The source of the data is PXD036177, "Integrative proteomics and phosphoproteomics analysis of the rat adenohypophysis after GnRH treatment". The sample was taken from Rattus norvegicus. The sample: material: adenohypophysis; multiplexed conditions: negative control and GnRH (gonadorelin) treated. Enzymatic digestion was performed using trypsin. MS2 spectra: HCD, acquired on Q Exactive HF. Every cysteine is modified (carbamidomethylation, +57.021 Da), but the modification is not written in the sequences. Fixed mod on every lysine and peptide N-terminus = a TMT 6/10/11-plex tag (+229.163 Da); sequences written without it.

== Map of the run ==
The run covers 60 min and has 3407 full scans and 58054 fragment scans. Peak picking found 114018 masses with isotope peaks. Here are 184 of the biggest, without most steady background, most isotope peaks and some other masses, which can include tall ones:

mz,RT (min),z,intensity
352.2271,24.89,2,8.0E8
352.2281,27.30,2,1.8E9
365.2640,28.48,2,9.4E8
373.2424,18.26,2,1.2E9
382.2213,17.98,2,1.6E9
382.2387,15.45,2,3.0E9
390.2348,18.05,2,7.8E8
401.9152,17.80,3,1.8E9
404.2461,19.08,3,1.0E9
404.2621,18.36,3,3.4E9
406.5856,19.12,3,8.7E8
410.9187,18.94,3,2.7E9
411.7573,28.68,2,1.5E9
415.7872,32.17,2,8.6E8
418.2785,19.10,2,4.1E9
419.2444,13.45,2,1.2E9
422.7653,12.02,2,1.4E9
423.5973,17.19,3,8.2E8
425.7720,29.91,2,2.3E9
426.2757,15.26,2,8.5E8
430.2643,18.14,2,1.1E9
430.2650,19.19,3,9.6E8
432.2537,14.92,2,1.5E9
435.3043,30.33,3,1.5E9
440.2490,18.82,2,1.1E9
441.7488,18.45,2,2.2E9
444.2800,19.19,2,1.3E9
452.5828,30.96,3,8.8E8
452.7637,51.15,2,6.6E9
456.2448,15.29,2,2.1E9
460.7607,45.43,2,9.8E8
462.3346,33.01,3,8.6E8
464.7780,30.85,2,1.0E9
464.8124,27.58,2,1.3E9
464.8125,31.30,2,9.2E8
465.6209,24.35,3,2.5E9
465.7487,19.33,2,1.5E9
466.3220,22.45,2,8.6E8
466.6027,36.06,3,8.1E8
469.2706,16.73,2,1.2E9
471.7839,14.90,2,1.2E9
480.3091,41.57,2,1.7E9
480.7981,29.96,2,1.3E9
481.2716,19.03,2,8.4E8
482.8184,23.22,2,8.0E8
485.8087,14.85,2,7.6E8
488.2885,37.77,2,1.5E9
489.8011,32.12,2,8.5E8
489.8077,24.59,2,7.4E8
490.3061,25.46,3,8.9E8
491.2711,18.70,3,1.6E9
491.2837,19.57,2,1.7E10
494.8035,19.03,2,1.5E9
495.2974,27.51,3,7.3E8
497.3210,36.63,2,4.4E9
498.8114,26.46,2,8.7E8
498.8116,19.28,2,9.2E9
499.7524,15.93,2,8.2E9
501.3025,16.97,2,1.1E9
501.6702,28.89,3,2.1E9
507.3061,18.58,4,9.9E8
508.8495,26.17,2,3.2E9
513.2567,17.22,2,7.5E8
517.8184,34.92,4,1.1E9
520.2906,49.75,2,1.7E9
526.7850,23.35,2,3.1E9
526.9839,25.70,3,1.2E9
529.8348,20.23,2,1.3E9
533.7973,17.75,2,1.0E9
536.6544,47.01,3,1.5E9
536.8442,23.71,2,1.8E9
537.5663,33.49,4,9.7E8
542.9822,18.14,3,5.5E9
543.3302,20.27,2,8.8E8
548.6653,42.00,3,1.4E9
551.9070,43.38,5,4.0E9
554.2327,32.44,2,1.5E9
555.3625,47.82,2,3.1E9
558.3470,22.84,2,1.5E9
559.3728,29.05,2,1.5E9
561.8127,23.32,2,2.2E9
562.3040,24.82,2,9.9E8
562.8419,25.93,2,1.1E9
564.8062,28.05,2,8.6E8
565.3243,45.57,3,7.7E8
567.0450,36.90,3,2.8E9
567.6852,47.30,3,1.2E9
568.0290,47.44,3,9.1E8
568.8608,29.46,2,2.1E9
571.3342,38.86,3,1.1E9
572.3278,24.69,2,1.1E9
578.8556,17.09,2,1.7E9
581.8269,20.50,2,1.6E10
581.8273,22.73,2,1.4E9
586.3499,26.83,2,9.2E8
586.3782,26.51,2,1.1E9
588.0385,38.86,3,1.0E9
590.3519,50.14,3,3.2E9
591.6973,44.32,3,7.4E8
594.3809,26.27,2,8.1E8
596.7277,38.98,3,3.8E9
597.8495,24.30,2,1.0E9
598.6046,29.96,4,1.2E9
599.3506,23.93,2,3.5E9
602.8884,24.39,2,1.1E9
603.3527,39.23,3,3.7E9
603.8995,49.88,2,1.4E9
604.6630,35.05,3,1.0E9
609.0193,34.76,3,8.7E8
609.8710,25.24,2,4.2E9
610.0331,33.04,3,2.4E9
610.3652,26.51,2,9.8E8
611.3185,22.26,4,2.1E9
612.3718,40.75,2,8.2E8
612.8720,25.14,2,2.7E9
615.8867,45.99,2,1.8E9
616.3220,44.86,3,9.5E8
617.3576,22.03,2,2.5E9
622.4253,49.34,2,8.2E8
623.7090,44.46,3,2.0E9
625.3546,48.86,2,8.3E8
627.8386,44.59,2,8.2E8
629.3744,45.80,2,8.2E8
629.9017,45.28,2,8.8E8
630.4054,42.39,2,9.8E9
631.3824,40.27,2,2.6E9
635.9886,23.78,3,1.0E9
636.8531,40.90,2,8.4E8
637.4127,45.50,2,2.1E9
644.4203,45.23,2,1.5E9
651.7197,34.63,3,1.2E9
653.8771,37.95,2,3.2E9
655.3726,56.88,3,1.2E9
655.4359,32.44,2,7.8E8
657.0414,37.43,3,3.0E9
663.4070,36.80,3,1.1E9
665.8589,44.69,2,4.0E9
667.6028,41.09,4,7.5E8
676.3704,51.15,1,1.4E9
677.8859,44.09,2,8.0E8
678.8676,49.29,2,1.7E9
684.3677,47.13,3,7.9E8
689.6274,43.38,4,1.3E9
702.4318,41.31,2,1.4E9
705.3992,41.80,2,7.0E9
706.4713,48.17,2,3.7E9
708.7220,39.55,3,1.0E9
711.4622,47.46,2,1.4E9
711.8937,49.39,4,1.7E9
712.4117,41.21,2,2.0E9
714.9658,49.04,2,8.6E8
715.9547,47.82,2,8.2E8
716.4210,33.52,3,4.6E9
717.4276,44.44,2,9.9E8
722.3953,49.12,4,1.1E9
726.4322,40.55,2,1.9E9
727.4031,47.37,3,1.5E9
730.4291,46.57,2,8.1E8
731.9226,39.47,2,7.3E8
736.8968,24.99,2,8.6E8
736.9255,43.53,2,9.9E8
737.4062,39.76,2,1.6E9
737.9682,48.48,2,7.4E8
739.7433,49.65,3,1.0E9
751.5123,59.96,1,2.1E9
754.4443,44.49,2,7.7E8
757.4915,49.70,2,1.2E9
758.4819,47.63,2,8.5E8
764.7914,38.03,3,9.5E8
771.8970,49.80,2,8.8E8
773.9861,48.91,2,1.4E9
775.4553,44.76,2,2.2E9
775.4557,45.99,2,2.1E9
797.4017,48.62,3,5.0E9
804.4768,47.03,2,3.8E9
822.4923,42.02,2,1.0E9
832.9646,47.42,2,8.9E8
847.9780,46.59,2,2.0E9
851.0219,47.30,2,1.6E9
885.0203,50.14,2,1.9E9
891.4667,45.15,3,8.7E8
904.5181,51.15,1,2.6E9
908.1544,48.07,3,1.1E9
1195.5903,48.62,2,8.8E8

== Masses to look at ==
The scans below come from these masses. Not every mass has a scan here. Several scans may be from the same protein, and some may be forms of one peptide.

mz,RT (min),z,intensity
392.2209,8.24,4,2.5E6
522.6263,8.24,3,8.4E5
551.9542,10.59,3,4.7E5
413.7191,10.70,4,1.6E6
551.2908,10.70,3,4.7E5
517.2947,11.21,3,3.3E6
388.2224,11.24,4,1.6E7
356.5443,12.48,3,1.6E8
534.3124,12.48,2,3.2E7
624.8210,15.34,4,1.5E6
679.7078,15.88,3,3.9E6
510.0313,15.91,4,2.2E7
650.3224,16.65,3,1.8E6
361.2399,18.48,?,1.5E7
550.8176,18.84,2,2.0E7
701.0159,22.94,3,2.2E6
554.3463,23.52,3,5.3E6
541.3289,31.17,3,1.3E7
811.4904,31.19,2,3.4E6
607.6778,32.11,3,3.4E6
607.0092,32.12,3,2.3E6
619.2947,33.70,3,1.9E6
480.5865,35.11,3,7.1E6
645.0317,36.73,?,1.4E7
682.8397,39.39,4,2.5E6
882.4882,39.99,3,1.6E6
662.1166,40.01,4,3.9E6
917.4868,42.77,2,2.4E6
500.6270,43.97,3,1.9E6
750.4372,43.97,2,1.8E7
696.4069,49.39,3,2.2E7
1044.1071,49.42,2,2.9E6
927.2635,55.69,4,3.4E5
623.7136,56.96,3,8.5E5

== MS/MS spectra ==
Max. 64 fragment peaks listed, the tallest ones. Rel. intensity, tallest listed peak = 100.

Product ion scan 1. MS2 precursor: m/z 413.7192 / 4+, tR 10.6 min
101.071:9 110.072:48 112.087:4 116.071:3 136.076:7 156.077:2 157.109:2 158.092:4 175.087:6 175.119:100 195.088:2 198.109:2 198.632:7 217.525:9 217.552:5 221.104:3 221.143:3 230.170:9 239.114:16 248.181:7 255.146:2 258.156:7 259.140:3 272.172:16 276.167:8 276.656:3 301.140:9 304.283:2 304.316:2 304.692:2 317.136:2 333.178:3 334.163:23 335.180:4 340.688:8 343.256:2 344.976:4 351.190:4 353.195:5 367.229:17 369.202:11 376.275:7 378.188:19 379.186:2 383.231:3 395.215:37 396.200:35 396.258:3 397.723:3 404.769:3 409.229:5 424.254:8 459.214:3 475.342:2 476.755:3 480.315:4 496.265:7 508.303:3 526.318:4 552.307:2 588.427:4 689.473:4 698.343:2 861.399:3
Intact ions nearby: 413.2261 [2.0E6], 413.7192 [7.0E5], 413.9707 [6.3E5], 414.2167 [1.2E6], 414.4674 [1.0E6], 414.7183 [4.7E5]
Top hit: HLQENTQLHM[+15.9949]R
Conf.: high, 95%
Other candidates: none
Fragment matches:
  175.119 y1
  110.072 imm(H)
  395.215 y3-CH4SO
  367.229 b1
  230.170 cleaved tag
  101.071 imm(Q)
  258.156 y2-CH4SO
  158.092 y1-NH3
  480.315 b2
  112.087 imm(R-NH3)
  508.303 y4-CH4SO
  476.755 b6²⁺
  459.214 y3
  397.723 p-CH4SO⁴⁺
  157.109 y1-H2O
  304.692 b3²⁺

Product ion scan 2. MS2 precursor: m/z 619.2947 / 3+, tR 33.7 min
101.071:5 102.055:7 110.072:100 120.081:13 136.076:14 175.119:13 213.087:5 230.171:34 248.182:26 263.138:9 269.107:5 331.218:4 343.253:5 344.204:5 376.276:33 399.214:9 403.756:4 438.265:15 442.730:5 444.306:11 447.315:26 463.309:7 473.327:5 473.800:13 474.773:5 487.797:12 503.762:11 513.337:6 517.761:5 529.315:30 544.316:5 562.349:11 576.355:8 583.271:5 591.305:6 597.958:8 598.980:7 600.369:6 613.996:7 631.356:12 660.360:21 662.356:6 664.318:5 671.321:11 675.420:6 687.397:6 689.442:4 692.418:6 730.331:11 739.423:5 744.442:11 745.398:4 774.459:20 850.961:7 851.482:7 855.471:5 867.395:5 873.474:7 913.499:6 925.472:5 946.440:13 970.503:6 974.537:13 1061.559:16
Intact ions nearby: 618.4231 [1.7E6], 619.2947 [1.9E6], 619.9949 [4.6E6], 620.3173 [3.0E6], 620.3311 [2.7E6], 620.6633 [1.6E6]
Top hit: TIPM[+15.9949]DGEHFCFTR
Conf.: very high, 98%
Other candidates: none
Fragment matches:
  110.072 imm(H)
  230.171 cleaved tag
  120.081 imm(F)
  175.119 y1
  444.306 b2
  730.331 y5
  597.958 p-CH4SO³⁺
  102.055 imm(E)
  867.395 y6
  583.271 y4
  739.423 b5-CH4SO
  331.218 b1

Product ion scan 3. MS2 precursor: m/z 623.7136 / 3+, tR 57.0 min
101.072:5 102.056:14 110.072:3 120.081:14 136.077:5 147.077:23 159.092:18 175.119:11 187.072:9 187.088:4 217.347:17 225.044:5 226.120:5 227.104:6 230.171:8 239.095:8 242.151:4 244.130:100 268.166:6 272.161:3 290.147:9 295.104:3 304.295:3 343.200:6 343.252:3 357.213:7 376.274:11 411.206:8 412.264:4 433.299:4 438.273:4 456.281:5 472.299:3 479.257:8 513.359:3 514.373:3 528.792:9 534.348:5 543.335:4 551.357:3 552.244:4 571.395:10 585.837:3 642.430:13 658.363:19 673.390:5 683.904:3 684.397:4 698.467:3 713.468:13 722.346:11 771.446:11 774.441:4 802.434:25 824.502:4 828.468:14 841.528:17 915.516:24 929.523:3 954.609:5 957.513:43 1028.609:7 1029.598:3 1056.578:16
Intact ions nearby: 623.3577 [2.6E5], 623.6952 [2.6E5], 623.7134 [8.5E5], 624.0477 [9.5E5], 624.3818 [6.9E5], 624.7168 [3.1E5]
Top hit: ILGCELIQAAGILLR
Conf.: very high, 99%
Other candidates: none
Fragment matches:
  802.434 b5
  915.516 b6
  841.528 y8
  102.056 imm(E)
  642.430 y6
  713.468 y7
  175.119 y1
  571.395 y5
  230.171 cleaved tag
  1028.609 b7
  954.609 y9
  673.390 b4
  534.348 y10²⁺
  101.072 imm(Q)
  242.151 int. AGI
  824.502 y8-NH3
  774.441 a5
  513.359 b3
  514.373 y4
  343.252 b1

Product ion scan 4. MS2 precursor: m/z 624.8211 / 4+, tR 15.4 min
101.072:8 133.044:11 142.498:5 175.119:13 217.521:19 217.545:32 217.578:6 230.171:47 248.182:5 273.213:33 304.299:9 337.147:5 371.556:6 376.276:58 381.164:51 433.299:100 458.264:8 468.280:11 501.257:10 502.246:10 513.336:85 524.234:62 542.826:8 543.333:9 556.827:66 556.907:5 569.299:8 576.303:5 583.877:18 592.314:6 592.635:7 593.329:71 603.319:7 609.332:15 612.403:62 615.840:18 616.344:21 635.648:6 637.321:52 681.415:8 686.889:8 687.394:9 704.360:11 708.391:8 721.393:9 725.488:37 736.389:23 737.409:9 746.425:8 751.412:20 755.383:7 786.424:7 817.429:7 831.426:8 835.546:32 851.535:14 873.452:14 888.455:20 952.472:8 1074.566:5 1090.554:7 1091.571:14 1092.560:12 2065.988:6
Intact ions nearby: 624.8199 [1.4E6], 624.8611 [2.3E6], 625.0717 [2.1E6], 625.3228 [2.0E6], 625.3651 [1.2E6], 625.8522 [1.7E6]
Top hit: THTGEKPYECNQCGK
Conf.: very high, 99%
Other candidates: none
Fragment matches:
  433.299 y2
  593.329 y3
  556.827 b6²⁺
  376.276 y1
  230.171 cleaved tag
  888.455 b11²⁺
  751.412 b9²⁺
  704.360 y4-NH3
  133.044 imm(C(cam))
  468.280 b2
  721.393 y4
  687.394 b8²⁺+i
  686.889 b8²⁺
  952.472 b12²⁺
  458.264 b8³⁺
  831.426 b10²⁺
  101.072 imm(Q)
  755.383 b5
  592.635 b11³⁺
  371.556 b6³⁺
  576.303 y3-NH3

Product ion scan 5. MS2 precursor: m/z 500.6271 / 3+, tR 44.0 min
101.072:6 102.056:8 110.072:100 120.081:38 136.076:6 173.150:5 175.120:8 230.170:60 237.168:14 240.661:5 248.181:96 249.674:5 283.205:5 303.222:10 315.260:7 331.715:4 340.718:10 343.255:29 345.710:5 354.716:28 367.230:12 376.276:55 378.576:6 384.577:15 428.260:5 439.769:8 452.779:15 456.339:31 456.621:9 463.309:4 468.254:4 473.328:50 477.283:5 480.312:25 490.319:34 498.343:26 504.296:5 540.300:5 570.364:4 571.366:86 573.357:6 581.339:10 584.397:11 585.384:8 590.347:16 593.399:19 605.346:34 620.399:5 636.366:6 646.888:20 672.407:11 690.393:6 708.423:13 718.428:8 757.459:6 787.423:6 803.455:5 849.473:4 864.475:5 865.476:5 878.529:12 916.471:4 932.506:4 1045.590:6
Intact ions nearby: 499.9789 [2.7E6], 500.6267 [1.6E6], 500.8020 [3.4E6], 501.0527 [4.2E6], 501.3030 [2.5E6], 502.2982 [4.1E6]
Top hit: LLQEDSSPLLR
Conf.: high, 90%
Other candidates: none
Fragment matches:
  230.170 cleaved tag
  456.339 b2
  343.255 b1
  498.343 y4
  584.397 b3
  672.407 y6
  102.056 imm(E)
  175.120 y1
  315.260 a1
  101.072 imm(Q)
  787.423 y7
  249.674 y4²⁺
  916.471 y8

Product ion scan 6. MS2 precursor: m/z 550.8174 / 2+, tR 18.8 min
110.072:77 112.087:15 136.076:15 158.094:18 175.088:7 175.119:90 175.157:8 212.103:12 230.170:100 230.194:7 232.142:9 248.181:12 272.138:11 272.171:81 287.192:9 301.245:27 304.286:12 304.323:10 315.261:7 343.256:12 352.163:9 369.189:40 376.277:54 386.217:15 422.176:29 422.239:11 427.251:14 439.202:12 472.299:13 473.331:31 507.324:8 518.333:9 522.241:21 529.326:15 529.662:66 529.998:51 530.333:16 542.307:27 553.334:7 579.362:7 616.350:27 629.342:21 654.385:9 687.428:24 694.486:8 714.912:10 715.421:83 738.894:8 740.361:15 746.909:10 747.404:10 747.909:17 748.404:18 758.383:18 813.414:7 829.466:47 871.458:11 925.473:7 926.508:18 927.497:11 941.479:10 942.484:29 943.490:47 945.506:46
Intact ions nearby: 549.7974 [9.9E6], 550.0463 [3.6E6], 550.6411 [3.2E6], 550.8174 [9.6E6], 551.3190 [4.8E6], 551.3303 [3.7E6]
Top hit: LESGVPNR
Conf.: very high, 99%
Other candidates: none
Fragment matches:
  230.170 cleaved tag
  175.119 y1
  715.421 b5
  369.189 y3-NH3
  616.350 b4
  542.307 y5
  687.428 a5
  629.342 y6
  158.094 y1-NH3
  758.383 y7
  386.217 y3
  112.087 imm(R-NH3)
  472.299 b2
  343.256 b1
  272.138 y2-NH3
  315.261 a1

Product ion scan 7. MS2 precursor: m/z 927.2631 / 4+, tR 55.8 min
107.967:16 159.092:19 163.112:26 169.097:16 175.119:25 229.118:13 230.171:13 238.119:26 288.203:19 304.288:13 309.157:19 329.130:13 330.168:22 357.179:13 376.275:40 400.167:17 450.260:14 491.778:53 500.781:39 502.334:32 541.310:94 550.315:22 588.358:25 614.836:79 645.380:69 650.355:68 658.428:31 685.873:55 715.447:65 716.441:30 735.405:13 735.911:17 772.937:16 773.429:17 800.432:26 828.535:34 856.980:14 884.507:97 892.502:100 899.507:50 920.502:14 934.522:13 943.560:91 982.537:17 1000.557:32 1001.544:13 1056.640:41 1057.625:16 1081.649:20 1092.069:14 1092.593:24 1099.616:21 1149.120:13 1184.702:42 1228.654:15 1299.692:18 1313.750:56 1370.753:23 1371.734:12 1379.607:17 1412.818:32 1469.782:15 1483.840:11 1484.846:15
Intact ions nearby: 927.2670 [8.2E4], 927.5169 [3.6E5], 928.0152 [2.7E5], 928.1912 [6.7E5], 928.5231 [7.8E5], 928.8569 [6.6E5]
Top hit: LELFVLHPPPGDPAAPACALLVWQPAAPGDK
Conf.: high, 90%
Other candidates: none
Fragment matches:
  892.502 b15²⁺
  884.507 y7
  645.380 y4
  376.275 y1
  1081.649 b7
  159.092 imm(W)
  772.937 b12²⁺
  856.980 b14²⁺
  1092.069 b19²⁺
  230.171 cleaved tag
Probably mixed in: TVASPDVTVEAAVEQIDIGGVTLLR (3+, m/z 928.19): y1 175.119, y2 288.203, y4 502.334, b4 588.358, y6 658.428, y7 715.447, b6 800.432, y8 828.535, b7 899.507, y9 943.560, b8 1000.557, y10 1056.640, b9 1099.616, y11 1184.702, b10 1228.654, b11 1299.692, y13 1412.818, y14 1483.840

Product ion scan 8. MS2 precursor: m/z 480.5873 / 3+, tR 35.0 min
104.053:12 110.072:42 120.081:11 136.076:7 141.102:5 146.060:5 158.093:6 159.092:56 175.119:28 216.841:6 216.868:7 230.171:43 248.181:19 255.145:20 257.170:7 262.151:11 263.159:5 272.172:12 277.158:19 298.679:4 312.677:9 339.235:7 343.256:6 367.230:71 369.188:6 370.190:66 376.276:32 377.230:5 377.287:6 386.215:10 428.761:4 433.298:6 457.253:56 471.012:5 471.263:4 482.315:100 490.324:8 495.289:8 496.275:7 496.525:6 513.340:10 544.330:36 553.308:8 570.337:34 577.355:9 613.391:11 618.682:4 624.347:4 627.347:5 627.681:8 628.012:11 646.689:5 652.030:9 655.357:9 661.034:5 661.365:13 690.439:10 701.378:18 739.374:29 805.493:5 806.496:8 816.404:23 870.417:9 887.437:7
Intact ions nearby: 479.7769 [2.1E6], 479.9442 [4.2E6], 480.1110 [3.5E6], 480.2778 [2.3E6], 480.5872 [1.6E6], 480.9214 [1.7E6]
Top hit: HWADMLANPR
Conf.: very high, 99%
Other candidates: none
Fragment matches:
  367.230 b1
  370.190 b4²⁺
  159.092 imm(W)
  457.253 y4
  230.171 cleaved tag
  110.072 imm(H)
  570.337 y5
  739.374 b4
  175.119 y1
  816.404 y7
  255.145 y2-NH3
  277.158 b2²⁺
  701.378 y6
  104.053 imm(M)
  272.172 y2
  386.215 y3
  312.677 b3²⁺
  870.417 b5
  553.308 b2
  339.235 a1
  887.437 y8
  369.188 y3-NH3
  158.093 y1-NH3
  624.347 b3

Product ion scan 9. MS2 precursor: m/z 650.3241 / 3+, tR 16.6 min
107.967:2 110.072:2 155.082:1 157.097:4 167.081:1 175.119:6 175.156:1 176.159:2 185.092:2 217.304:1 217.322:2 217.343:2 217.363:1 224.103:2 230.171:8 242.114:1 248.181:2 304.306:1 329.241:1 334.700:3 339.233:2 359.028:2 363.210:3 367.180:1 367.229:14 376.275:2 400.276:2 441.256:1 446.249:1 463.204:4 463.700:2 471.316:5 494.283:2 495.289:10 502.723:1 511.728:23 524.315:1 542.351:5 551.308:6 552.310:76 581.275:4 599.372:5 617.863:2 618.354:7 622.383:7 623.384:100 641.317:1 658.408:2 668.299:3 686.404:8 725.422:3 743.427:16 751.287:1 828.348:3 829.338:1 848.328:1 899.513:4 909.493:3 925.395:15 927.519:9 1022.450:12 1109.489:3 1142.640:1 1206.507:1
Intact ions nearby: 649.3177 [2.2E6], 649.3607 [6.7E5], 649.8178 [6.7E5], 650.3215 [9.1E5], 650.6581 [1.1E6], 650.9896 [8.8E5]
Top hit: VAAAGSGPSPPCSPGHDR
Conf.: very high, 99%
Other candidates: none
Fragment matches:
  511.728 y9²⁺
  743.427 b7
  925.395 y8
  1022.450 y9
  927.519 b9
  230.171 cleaved tag
  686.404 b6
  175.119 y1
  542.351 b4
  471.316 b3
  599.372 b5
  581.275 y5
  899.513 a9
  463.204 y8²⁺
  725.422 b7-H2O
  1109.489 y10
  828.348 y7
  909.493 b9-H2O
  224.103 int. SGP-H2O
  110.072 imm(H)
  400.276 b2
  658.408 a6
  242.114 int. SGP
  329.241 b1
  502.723 y9-H2O²⁺

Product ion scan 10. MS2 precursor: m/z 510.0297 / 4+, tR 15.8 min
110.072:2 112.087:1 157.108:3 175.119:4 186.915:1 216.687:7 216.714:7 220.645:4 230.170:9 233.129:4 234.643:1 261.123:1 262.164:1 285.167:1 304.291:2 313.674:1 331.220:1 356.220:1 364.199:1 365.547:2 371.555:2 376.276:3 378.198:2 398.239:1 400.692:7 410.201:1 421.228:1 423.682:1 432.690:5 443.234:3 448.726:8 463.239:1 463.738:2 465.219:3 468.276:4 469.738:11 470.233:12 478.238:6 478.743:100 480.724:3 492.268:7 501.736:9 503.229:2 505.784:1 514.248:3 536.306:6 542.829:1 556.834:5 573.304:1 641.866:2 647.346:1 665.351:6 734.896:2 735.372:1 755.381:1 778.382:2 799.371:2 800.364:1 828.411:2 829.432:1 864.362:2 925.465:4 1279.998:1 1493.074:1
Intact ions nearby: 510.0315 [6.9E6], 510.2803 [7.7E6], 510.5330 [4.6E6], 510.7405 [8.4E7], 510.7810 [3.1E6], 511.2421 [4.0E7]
Top hit: THTGEKPYECK
Conf.: high, 90%
Other candidates: none
Fragment matches:
  230.170 cleaved tag
  536.306 y2
  665.351 y3
  556.834 b6²⁺
  468.276 b2
  925.465 y5
  376.276 y1
  110.072 imm(H)
  828.411 y4
  378.198 b5²⁺
  371.555 b6³⁺
  734.896 y8²⁺
  641.866 y6²⁺
  463.738 y5²⁺+i
  234.643 b2²⁺
  331.220 b1
  463.239 y5²⁺
  755.381 b5
  647.346 y3-H2O
  285.167 b3²⁺
  313.674 b4²⁺

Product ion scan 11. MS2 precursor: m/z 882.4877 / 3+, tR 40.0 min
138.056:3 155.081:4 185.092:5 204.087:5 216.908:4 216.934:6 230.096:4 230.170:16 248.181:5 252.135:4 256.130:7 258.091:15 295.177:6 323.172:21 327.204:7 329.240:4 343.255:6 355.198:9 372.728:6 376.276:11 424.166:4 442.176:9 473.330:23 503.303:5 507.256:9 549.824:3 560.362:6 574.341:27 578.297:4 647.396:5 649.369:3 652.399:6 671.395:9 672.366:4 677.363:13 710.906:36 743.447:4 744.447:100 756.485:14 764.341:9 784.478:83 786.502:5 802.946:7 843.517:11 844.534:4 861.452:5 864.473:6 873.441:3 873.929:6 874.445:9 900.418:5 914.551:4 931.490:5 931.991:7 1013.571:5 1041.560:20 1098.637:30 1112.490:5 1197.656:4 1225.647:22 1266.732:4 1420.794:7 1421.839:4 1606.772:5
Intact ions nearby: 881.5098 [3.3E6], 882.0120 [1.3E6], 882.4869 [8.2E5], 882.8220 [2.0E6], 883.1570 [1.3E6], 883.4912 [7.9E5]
Top hit: VSSAPIPCPSPGPAPSAVPSSPK
Conf.: very high, 99%
Other candidates: none
Fragment matches:
  744.447 y5
  784.478 b6
  710.906 y13²⁺
  1098.637 y9
  574.341 b4
  473.330 y2
  1225.647 b10
  323.172 int. PGPA
  1041.560 b8
  230.170 cleaved tag
  258.091 int. PC
  756.485 a6
  376.276 y1
  843.517 y6
  671.395 b5
  507.256 int. PSPGPA
  355.198 int. PSAV
  442.176 int. PCPS
  874.445 y16-NH3²⁺
  1420.794 y13
  256.130 int. SAP
  802.946 y15²⁺
  931.991 y17²⁺+i
  560.362 y3
  372.728 y5²⁺
  931.490 y17²⁺
  503.303 b3
  1013.571 a8
  185.092 int. PS
  647.396 y4
  252.135 int. PGP
  230.096 int. PC-CO
  329.240 b1
  155.081 int. PG
  914.551 y7
  1197.656 a10
  1266.732 y11
  549.824 y9²⁺

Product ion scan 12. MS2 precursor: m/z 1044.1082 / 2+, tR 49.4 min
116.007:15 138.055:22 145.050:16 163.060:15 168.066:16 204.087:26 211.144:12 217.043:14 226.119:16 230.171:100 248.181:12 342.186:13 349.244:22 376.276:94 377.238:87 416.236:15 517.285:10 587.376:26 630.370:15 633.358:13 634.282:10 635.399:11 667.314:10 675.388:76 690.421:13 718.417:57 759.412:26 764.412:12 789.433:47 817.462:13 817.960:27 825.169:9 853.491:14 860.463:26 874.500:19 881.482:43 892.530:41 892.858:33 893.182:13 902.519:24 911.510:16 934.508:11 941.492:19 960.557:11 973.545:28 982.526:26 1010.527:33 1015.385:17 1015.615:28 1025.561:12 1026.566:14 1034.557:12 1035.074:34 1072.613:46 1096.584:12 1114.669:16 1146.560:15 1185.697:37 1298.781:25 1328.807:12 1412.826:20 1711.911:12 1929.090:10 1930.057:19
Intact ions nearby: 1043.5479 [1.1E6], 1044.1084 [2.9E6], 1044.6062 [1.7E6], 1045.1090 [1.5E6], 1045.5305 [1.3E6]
Top hit: GETLETLVLLNPSDK
Conf.: very high, 99%
Other candidates: none
Fragment matches:
  230.171 cleaved tag
  376.276 y1
  675.388 y4
  789.433 y5
  1072.613 b8
  1185.697 b9
  973.545 b7
  860.463 b6
  759.412 b5
  1298.781 b10
  902.519 y6
  1412.826 b11
  1114.669 y8
  630.370 b4
  416.236 b2
  1328.807 y10
  517.285 b3

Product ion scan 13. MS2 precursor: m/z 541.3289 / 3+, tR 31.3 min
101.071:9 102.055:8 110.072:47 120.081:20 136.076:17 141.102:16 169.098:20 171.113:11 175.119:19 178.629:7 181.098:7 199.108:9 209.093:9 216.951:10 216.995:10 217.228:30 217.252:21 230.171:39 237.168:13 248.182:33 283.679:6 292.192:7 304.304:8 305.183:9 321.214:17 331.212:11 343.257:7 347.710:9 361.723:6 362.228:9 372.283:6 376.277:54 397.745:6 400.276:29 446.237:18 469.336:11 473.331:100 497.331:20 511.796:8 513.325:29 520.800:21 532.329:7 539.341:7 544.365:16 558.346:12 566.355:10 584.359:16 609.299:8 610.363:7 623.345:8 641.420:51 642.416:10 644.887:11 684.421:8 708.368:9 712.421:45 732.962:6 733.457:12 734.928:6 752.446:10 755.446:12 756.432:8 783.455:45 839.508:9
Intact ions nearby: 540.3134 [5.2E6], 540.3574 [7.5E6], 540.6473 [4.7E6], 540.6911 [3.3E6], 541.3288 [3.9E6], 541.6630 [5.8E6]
Top hit: GPLSQAPTPAPK
Conf.: very high, 99%
Other candidates: none
Fragment matches:
  473.331 y2
  376.277 y1
  641.420 y4
  783.455 b6
  712.421 b5
  230.171 cleaved tag
  497.331 b3
  321.214 y4²⁺
  584.359 b4
  544.365 y3
  237.168 y2²⁺
  469.336 a3
  566.355 b4-H2O
  839.508 y6
  101.071 imm(Q)

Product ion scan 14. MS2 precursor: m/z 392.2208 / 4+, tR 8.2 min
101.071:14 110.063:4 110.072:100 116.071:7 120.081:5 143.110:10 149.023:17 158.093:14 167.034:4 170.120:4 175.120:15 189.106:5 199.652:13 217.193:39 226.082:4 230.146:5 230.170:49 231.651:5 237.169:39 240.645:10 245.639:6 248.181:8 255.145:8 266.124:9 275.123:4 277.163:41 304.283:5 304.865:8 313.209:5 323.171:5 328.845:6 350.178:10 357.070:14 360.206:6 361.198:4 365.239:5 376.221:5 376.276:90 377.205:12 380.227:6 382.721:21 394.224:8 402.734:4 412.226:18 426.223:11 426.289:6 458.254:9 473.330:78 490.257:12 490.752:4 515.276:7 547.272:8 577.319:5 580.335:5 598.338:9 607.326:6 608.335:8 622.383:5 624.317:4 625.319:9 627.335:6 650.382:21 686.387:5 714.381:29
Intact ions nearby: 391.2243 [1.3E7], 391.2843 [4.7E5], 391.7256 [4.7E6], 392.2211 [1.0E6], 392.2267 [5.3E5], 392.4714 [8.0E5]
Top hit: M[+15.9949]ISHHQNPK
Conf.: very high, 99%
Other candidates: none
Fragment matches:
  110.072 imm(H)
  376.276 y1
  473.330 y2
  230.170 cleaved tag
  237.169 y2²⁺
  714.381 b4
  650.382 b4-CH4SO
  101.071 imm(Q)
  377.205 b1
  490.257 b6²⁺
  426.223 b5²⁺
  266.124 int. HQ
  547.272 b7²⁺
  426.289 b2-CH4SO
  686.387 a4
  376.221 p-CH4SO⁴⁺
  577.319 b3
  275.123 int. HH

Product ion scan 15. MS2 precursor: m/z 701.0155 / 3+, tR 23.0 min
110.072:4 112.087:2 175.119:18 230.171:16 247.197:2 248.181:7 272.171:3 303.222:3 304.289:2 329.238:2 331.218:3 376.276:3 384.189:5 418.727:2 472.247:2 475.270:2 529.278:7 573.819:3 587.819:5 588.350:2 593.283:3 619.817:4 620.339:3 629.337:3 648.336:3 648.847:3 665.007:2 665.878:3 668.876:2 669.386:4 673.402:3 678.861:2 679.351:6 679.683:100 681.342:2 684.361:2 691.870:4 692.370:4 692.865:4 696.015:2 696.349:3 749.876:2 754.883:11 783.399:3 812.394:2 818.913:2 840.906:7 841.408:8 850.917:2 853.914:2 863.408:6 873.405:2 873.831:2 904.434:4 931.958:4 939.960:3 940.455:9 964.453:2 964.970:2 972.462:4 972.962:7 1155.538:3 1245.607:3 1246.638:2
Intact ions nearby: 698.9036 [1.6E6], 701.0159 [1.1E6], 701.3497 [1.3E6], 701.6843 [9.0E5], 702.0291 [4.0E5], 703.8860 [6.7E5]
Top hit: TM[+15.9949]DAGCKPYMAPER
Conf.: very high, 99%
Other candidates: none
Fragment matches:
  679.683 p-CH4SO³⁺
  175.119 y1
  230.171 cleaved tag
  754.883 y11²⁺
  529.278 b3-CH4SO
  863.408 y7
  384.189 y3-NH3
  619.817 b7²⁺
  593.283 b3
  331.218 b1
  303.222 a1
  112.087 imm(R-NH3)
  749.876 b9²⁺
  812.394 y12²⁺
  850.917 b11²⁺
  472.247 y4

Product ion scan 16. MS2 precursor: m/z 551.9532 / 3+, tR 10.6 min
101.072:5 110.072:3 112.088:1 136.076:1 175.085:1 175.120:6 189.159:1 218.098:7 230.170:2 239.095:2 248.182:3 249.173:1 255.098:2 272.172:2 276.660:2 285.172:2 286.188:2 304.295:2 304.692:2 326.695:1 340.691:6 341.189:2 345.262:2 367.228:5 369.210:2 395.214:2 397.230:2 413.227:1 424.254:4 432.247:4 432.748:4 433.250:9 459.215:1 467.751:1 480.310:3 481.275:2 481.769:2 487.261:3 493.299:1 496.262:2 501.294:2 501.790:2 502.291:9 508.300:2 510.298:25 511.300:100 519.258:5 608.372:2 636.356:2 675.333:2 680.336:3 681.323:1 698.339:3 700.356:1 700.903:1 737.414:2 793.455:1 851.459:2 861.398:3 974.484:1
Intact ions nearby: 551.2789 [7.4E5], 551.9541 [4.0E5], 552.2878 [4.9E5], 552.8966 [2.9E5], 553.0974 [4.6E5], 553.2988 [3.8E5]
Top hit: HLQEN[+0.9840]TQLHM[+15.9949]R selected as M+1
Conf.: very low, 25%
Other candidates: HLQENTQ[+0.9840]LHM[+15.9949]R selected as M+1 (very low, 20%); HLQENTQLHM[+15.9949]R selected as M+2 (very low, 10%)
Deamidation and a 13C precursor both add about 1 Da.
Fragment matches (top candidate):
  175.120 y1
  101.072 imm(Q)
  367.228 b1
  110.072 imm(H)
  480.310 b2
  395.214 y3-CH4SO
  369.210 b4²⁺
  230.170 cleaved tag
  508.300 y4-CH4SO
  304.692 b3²⁺
  737.414 b4
  636.356 y5-CH4SO
  608.372 b3
  459.215 y3
  112.088 imm(R-NH3)
  700.356 y5

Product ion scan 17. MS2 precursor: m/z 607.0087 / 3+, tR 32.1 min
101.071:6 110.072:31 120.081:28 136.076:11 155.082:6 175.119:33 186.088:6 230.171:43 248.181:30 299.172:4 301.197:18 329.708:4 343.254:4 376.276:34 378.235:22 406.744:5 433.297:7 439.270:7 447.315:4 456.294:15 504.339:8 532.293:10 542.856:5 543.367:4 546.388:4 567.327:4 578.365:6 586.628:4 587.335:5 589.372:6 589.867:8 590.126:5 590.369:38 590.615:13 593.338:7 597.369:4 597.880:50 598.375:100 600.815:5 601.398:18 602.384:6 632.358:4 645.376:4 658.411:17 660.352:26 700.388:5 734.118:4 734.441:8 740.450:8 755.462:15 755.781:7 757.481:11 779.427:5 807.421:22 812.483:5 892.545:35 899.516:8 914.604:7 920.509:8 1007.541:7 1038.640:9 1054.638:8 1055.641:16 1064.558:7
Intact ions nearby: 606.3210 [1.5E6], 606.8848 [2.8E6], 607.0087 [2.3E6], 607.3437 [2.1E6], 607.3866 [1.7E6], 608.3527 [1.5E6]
Top hit: TNSQFLSGPGPQK
Conf.: very high, 99%
Other candidates: none
Fragment matches:
  230.171 cleaved tag
  376.276 y1
  120.081 imm(F)
  660.352 b4
  807.421 b5
  378.235 y5²⁺
  301.197 y3²⁺
  658.411 y4
  755.462 y5
  532.293 b3
  504.339 y2
  920.509 b6
  899.516 y7
  1064.558 b8
  1007.541 b7
  101.071 imm(Q)
  779.427 a5
  812.483 y6
  406.744 y6²⁺
  632.358 a4
  329.708 y4²⁺

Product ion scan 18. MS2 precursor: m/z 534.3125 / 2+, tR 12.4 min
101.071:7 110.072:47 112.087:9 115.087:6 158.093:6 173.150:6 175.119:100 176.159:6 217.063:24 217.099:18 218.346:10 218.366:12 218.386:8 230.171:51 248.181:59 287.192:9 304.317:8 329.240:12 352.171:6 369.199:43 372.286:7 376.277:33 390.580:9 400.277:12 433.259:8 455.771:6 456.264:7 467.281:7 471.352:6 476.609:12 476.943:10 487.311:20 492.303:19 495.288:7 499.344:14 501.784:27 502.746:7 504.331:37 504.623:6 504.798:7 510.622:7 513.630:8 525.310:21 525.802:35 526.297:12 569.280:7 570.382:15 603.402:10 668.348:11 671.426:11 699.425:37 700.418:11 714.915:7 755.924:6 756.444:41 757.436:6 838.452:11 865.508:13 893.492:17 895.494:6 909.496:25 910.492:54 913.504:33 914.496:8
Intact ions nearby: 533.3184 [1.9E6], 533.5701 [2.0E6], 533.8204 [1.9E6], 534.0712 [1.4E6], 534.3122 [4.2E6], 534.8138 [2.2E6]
Top hit: GLVAEGHR
Conf.: very high, 99%
Other candidates: none
Fragment matches:
  175.119 y1
  230.171 cleaved tag
  110.072 imm(H)
  369.199 y3
  756.444 b6
  699.425 b5
  525.802 p-NH3²⁺
  525.310 p-H2O²⁺
  570.382 b4
  499.344 b3
  400.277 b2
  668.348 y6
  671.426 a5
  112.087 imm(R-NH3)
  287.192 b1
  569.280 y5
  158.093 y1-NH3
  471.352 a3
  352.171 y3-NH3

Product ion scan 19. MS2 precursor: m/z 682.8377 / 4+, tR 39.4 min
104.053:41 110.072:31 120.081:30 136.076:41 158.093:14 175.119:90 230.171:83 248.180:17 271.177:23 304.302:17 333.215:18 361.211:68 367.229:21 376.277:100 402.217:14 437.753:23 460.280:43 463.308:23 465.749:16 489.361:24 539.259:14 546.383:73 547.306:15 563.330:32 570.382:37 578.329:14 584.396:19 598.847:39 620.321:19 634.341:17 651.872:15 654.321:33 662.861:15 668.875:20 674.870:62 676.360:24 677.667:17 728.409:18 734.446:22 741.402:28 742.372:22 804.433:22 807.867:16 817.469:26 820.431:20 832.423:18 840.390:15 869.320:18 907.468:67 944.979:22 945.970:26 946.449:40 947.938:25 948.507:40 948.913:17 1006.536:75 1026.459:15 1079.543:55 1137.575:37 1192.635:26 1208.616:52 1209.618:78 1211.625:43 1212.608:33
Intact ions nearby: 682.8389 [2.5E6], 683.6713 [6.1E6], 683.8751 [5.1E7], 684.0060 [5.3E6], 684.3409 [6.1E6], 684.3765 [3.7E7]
Top hit: HFDCAYLYHNESEVGMGIK
Conf.: high, 90%
Other candidates: none
Fragment matches:
  376.277 y1
  230.171 cleaved tag
  546.383 y3
  136.076 imm(Y)
  104.053 imm(M)
  110.072 imm(H)
  120.081 imm(F)
  489.361 y2
  734.446 y5
  367.229 b1
  1026.459 b15²⁺

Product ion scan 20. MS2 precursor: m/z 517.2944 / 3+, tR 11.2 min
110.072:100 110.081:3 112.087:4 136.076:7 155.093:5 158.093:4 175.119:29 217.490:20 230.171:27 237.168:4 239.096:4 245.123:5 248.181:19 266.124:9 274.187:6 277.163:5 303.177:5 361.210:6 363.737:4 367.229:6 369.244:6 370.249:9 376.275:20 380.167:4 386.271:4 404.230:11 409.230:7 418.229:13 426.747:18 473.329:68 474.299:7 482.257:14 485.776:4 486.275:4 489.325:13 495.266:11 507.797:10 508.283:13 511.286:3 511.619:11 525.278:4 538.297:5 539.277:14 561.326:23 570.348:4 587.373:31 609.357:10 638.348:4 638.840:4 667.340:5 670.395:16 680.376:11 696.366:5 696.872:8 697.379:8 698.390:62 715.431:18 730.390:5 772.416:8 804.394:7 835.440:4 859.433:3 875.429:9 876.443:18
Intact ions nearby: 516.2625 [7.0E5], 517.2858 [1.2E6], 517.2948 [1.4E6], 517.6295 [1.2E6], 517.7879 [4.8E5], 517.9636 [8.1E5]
Compared with scan 14, this peptide measures about 15.99 Da lighter. Shared peaks include that scan's y1, y2 and y2²⁺. Shifted by that mass, divided by the ion's charge: scan 14's b1 to 361.210, b3 to 561.326, b4 to 698.390, b5²⁺ to 418.229, b6²⁺ to 482.257.
Top hit: MISHHQNPK
Conf.: very high, 99%
Other candidates: none
Fragment matches:
  110.072 imm(H)
  473.329 y2
  698.390 b4
  587.373 y3
  230.171 cleaved tag
  561.326 b3
  376.275 y1
  426.747 y5²⁺
  715.431 y4
  670.395 a4
  482.257 b6²⁺
  539.277 b7²⁺
  418.229 b5²⁺
  511.619 p-NH3³⁺
  680.376 b4-H2O
  266.124 int. HQ
  474.299 b2
  361.210 b1
  835.440 b5
  380.167 int. HQN
  237.168 y2²⁺
  570.348 y3-NH3
  511.286 p-H2O³⁺

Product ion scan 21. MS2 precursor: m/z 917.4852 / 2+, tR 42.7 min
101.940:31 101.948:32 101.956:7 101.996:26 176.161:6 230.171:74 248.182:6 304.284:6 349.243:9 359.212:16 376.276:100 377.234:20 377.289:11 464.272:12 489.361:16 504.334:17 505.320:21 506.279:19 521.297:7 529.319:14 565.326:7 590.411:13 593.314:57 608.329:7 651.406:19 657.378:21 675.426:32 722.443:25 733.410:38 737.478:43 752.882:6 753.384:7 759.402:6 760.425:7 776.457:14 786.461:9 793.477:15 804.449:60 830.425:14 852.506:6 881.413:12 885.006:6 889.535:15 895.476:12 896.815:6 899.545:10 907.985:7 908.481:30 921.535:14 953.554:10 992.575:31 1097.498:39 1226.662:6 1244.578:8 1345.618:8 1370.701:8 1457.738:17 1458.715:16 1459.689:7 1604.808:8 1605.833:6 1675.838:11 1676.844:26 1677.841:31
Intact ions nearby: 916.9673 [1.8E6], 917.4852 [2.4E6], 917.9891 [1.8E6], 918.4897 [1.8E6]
Top hit: FSGSGSETDFTLK
Conf.: very high, 99%
Other candidates: none
Fragment matches:
  376.276 y1
  230.171 cleaved tag
  737.478 y4
  1097.498 b9
  908.481 p-H2O²⁺
  377.234 b1
  1457.738 y12
  1458.715 b12
  489.361 y2
  590.411 y3
  464.272 b2
  881.413 b7
  953.554 y6
  349.243 a1
  1244.578 b10
  1370.701 y11
  1345.618 b11
  608.329 b4
  521.297 b3
  852.506 y5
  1226.662 y9

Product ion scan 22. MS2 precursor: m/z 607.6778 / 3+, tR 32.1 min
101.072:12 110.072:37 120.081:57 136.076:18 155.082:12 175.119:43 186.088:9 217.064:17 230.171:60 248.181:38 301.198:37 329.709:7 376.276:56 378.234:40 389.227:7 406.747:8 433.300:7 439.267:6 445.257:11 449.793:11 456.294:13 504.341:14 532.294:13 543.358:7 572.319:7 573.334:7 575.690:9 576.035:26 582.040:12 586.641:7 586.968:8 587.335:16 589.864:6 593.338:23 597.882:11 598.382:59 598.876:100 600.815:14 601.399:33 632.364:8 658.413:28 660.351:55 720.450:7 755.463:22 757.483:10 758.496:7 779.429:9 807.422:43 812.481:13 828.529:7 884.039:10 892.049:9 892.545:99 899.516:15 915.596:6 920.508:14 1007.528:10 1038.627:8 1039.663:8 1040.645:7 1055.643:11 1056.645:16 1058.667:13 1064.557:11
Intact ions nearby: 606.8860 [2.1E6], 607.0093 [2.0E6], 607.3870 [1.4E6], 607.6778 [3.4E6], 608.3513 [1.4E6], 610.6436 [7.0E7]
Top hit: TNSQFLSGPGPQK selected as M+2
Conf.: very high, 99%
Other candidates: none
Fragment matches:
  230.171 cleaved tag
  120.081 imm(F)
  376.276 y1
  660.351 b4
  807.422 b5
  378.234 y5²⁺
  301.198 y3²⁺
  658.413 y4
  755.463 y5
  899.516 y7
  920.508 b6
  504.341 y2
  532.294 b3
  812.481 y6
  101.072 imm(Q)
  1064.557 b8
  445.257 b2
  1007.528 b7
  779.429 a5
  406.747 y6²⁺
  329.709 y4²⁺

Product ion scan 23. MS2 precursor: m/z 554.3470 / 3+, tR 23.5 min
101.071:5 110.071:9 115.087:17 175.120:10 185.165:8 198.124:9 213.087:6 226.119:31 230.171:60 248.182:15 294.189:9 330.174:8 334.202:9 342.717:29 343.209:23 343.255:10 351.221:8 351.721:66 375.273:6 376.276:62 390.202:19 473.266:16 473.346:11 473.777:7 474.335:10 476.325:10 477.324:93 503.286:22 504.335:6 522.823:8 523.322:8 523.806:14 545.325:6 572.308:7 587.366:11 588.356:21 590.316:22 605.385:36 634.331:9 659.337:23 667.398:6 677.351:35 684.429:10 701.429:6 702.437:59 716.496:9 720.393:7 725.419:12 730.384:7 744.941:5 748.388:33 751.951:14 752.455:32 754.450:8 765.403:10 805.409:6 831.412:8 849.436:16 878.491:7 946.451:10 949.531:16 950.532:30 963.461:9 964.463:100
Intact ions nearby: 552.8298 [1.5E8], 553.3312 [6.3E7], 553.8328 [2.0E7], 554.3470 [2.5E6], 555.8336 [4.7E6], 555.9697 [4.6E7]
Top hit: ENKDVIQK
Conf.: high, 90%
Other candidates: none
Fragment matches:
  376.276 y1
  230.171 cleaved tag
  473.266 b4²⁺
  716.496 y4
  504.335 y2
  101.071 imm(Q)

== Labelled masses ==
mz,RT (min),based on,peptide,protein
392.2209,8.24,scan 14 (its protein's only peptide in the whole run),M[+15.9949]ISHHQNPK,ND2 (rests on one peptide)
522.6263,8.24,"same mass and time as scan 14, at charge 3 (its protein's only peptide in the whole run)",M[+15.9949]ISHHQNPK,ND2 (rests on one peptide)
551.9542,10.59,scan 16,HLQEN[+0.9840]TQLHM[+15.9949]R selected as M+1 (only a guess),"Traf6, if the peptide is right"
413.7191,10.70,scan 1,HLQENTQLHM[+15.9949]R,Traf6
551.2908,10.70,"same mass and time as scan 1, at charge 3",HLQENTQLHM[+15.9949]R,Traf6
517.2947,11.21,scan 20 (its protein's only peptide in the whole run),MISHHQNPK,ND2 (rests on one peptide)
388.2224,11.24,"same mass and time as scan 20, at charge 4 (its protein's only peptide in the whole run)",MISHHQNPK,ND2 (rests on one peptide)
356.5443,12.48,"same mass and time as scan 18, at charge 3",GLVAEGHR,Vcl
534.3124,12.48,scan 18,GLVAEGHR,Vcl
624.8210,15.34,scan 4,THTGEKPYECNQCGK,Zinc finger protein 431-like (A0A8I5ZWT4)
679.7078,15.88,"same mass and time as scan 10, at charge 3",THTGEKPYECK,Zinc finger protein 431-like (A0A8I5ZWT4)
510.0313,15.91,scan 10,THTGEKPYECK,Zinc finger protein 431-like (A0A8I5ZWT4)
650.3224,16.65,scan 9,VAAAGSGPSPPCSPGHDR,Pi4k2a
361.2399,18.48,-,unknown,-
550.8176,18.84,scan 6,LESGVPNR,Ig-like domain-containing protein (A0ABK0M195)
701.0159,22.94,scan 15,TM[+15.9949]DAGCKPYMAPER,Map2k3
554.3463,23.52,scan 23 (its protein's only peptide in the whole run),ENKDVIQK,Mnat1 (rests on one peptide)
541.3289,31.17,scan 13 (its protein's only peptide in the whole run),GPLSQAPTPAPK,Zyx (rests on one peptide)
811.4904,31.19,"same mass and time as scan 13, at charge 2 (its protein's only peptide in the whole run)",GPLSQAPTPAPK,Zyx (rests on one peptide)
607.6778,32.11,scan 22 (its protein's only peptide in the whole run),TNSQFLSGPGPQK selected as M+2,Utp25 (rests on one peptide)
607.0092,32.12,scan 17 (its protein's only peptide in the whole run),TNSQFLSGPGPQK,Utp25 (rests on one peptide)
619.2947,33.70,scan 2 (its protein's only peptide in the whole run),TIPM[+15.9949]DGEHFCFTR,Aldh1b1 (rests on one peptide)
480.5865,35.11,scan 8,HWADMLANPR,Syt5
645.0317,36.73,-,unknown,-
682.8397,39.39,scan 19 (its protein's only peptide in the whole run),HFDCAYLYHNESEVGMGIK,Akr1e2 (rests on one peptide)
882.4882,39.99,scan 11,VSSAPIPCPSPGPAPSAVPSSPK,Bag3
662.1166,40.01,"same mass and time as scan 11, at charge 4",VSSAPIPCPSPGPAPSAVPSSPK,Bag3
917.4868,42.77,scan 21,FSGSGSETDFTLK,Ig-like domain-containing protein (A0ABK0M195)
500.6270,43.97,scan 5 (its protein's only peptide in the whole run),LLQEDSSPLLR,Ddx41 (rests on one peptide)
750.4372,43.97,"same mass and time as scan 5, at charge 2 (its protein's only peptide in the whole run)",LLQEDSSPLLR,Ddx41 (rests on one peptide)
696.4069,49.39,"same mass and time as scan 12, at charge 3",GETLETLVLLNPSDK,Map1s
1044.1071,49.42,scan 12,GETLETLVLLNPSDK,Map1s
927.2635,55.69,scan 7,LELFVLHPPPGDPAAPACALLVWQPAAPGDK,Map1s
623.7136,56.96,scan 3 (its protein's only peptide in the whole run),ILGCELIQAAGILLR,Ccnl1 (rests on one peptide)

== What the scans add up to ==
- Scans 4 and 10: 2 peptides of Zinc finger protein 431-like (LOC103690393, A0A8I5ZWT4). These scans cover residues 292-302 and 460-474 of its 688 residues.
- Scans 6 and 21: 2 peptides of Ig-like domain-containing protein (A0ABK0M195). These scans cover residues 73-93 of its 127 residues.
- Scans 7 and 12: 2 peptides of Microtubule-associated protein 1S (Map1s, P0C5W1). These scans cover residues 85-99 and 386-416 of its 972 residues.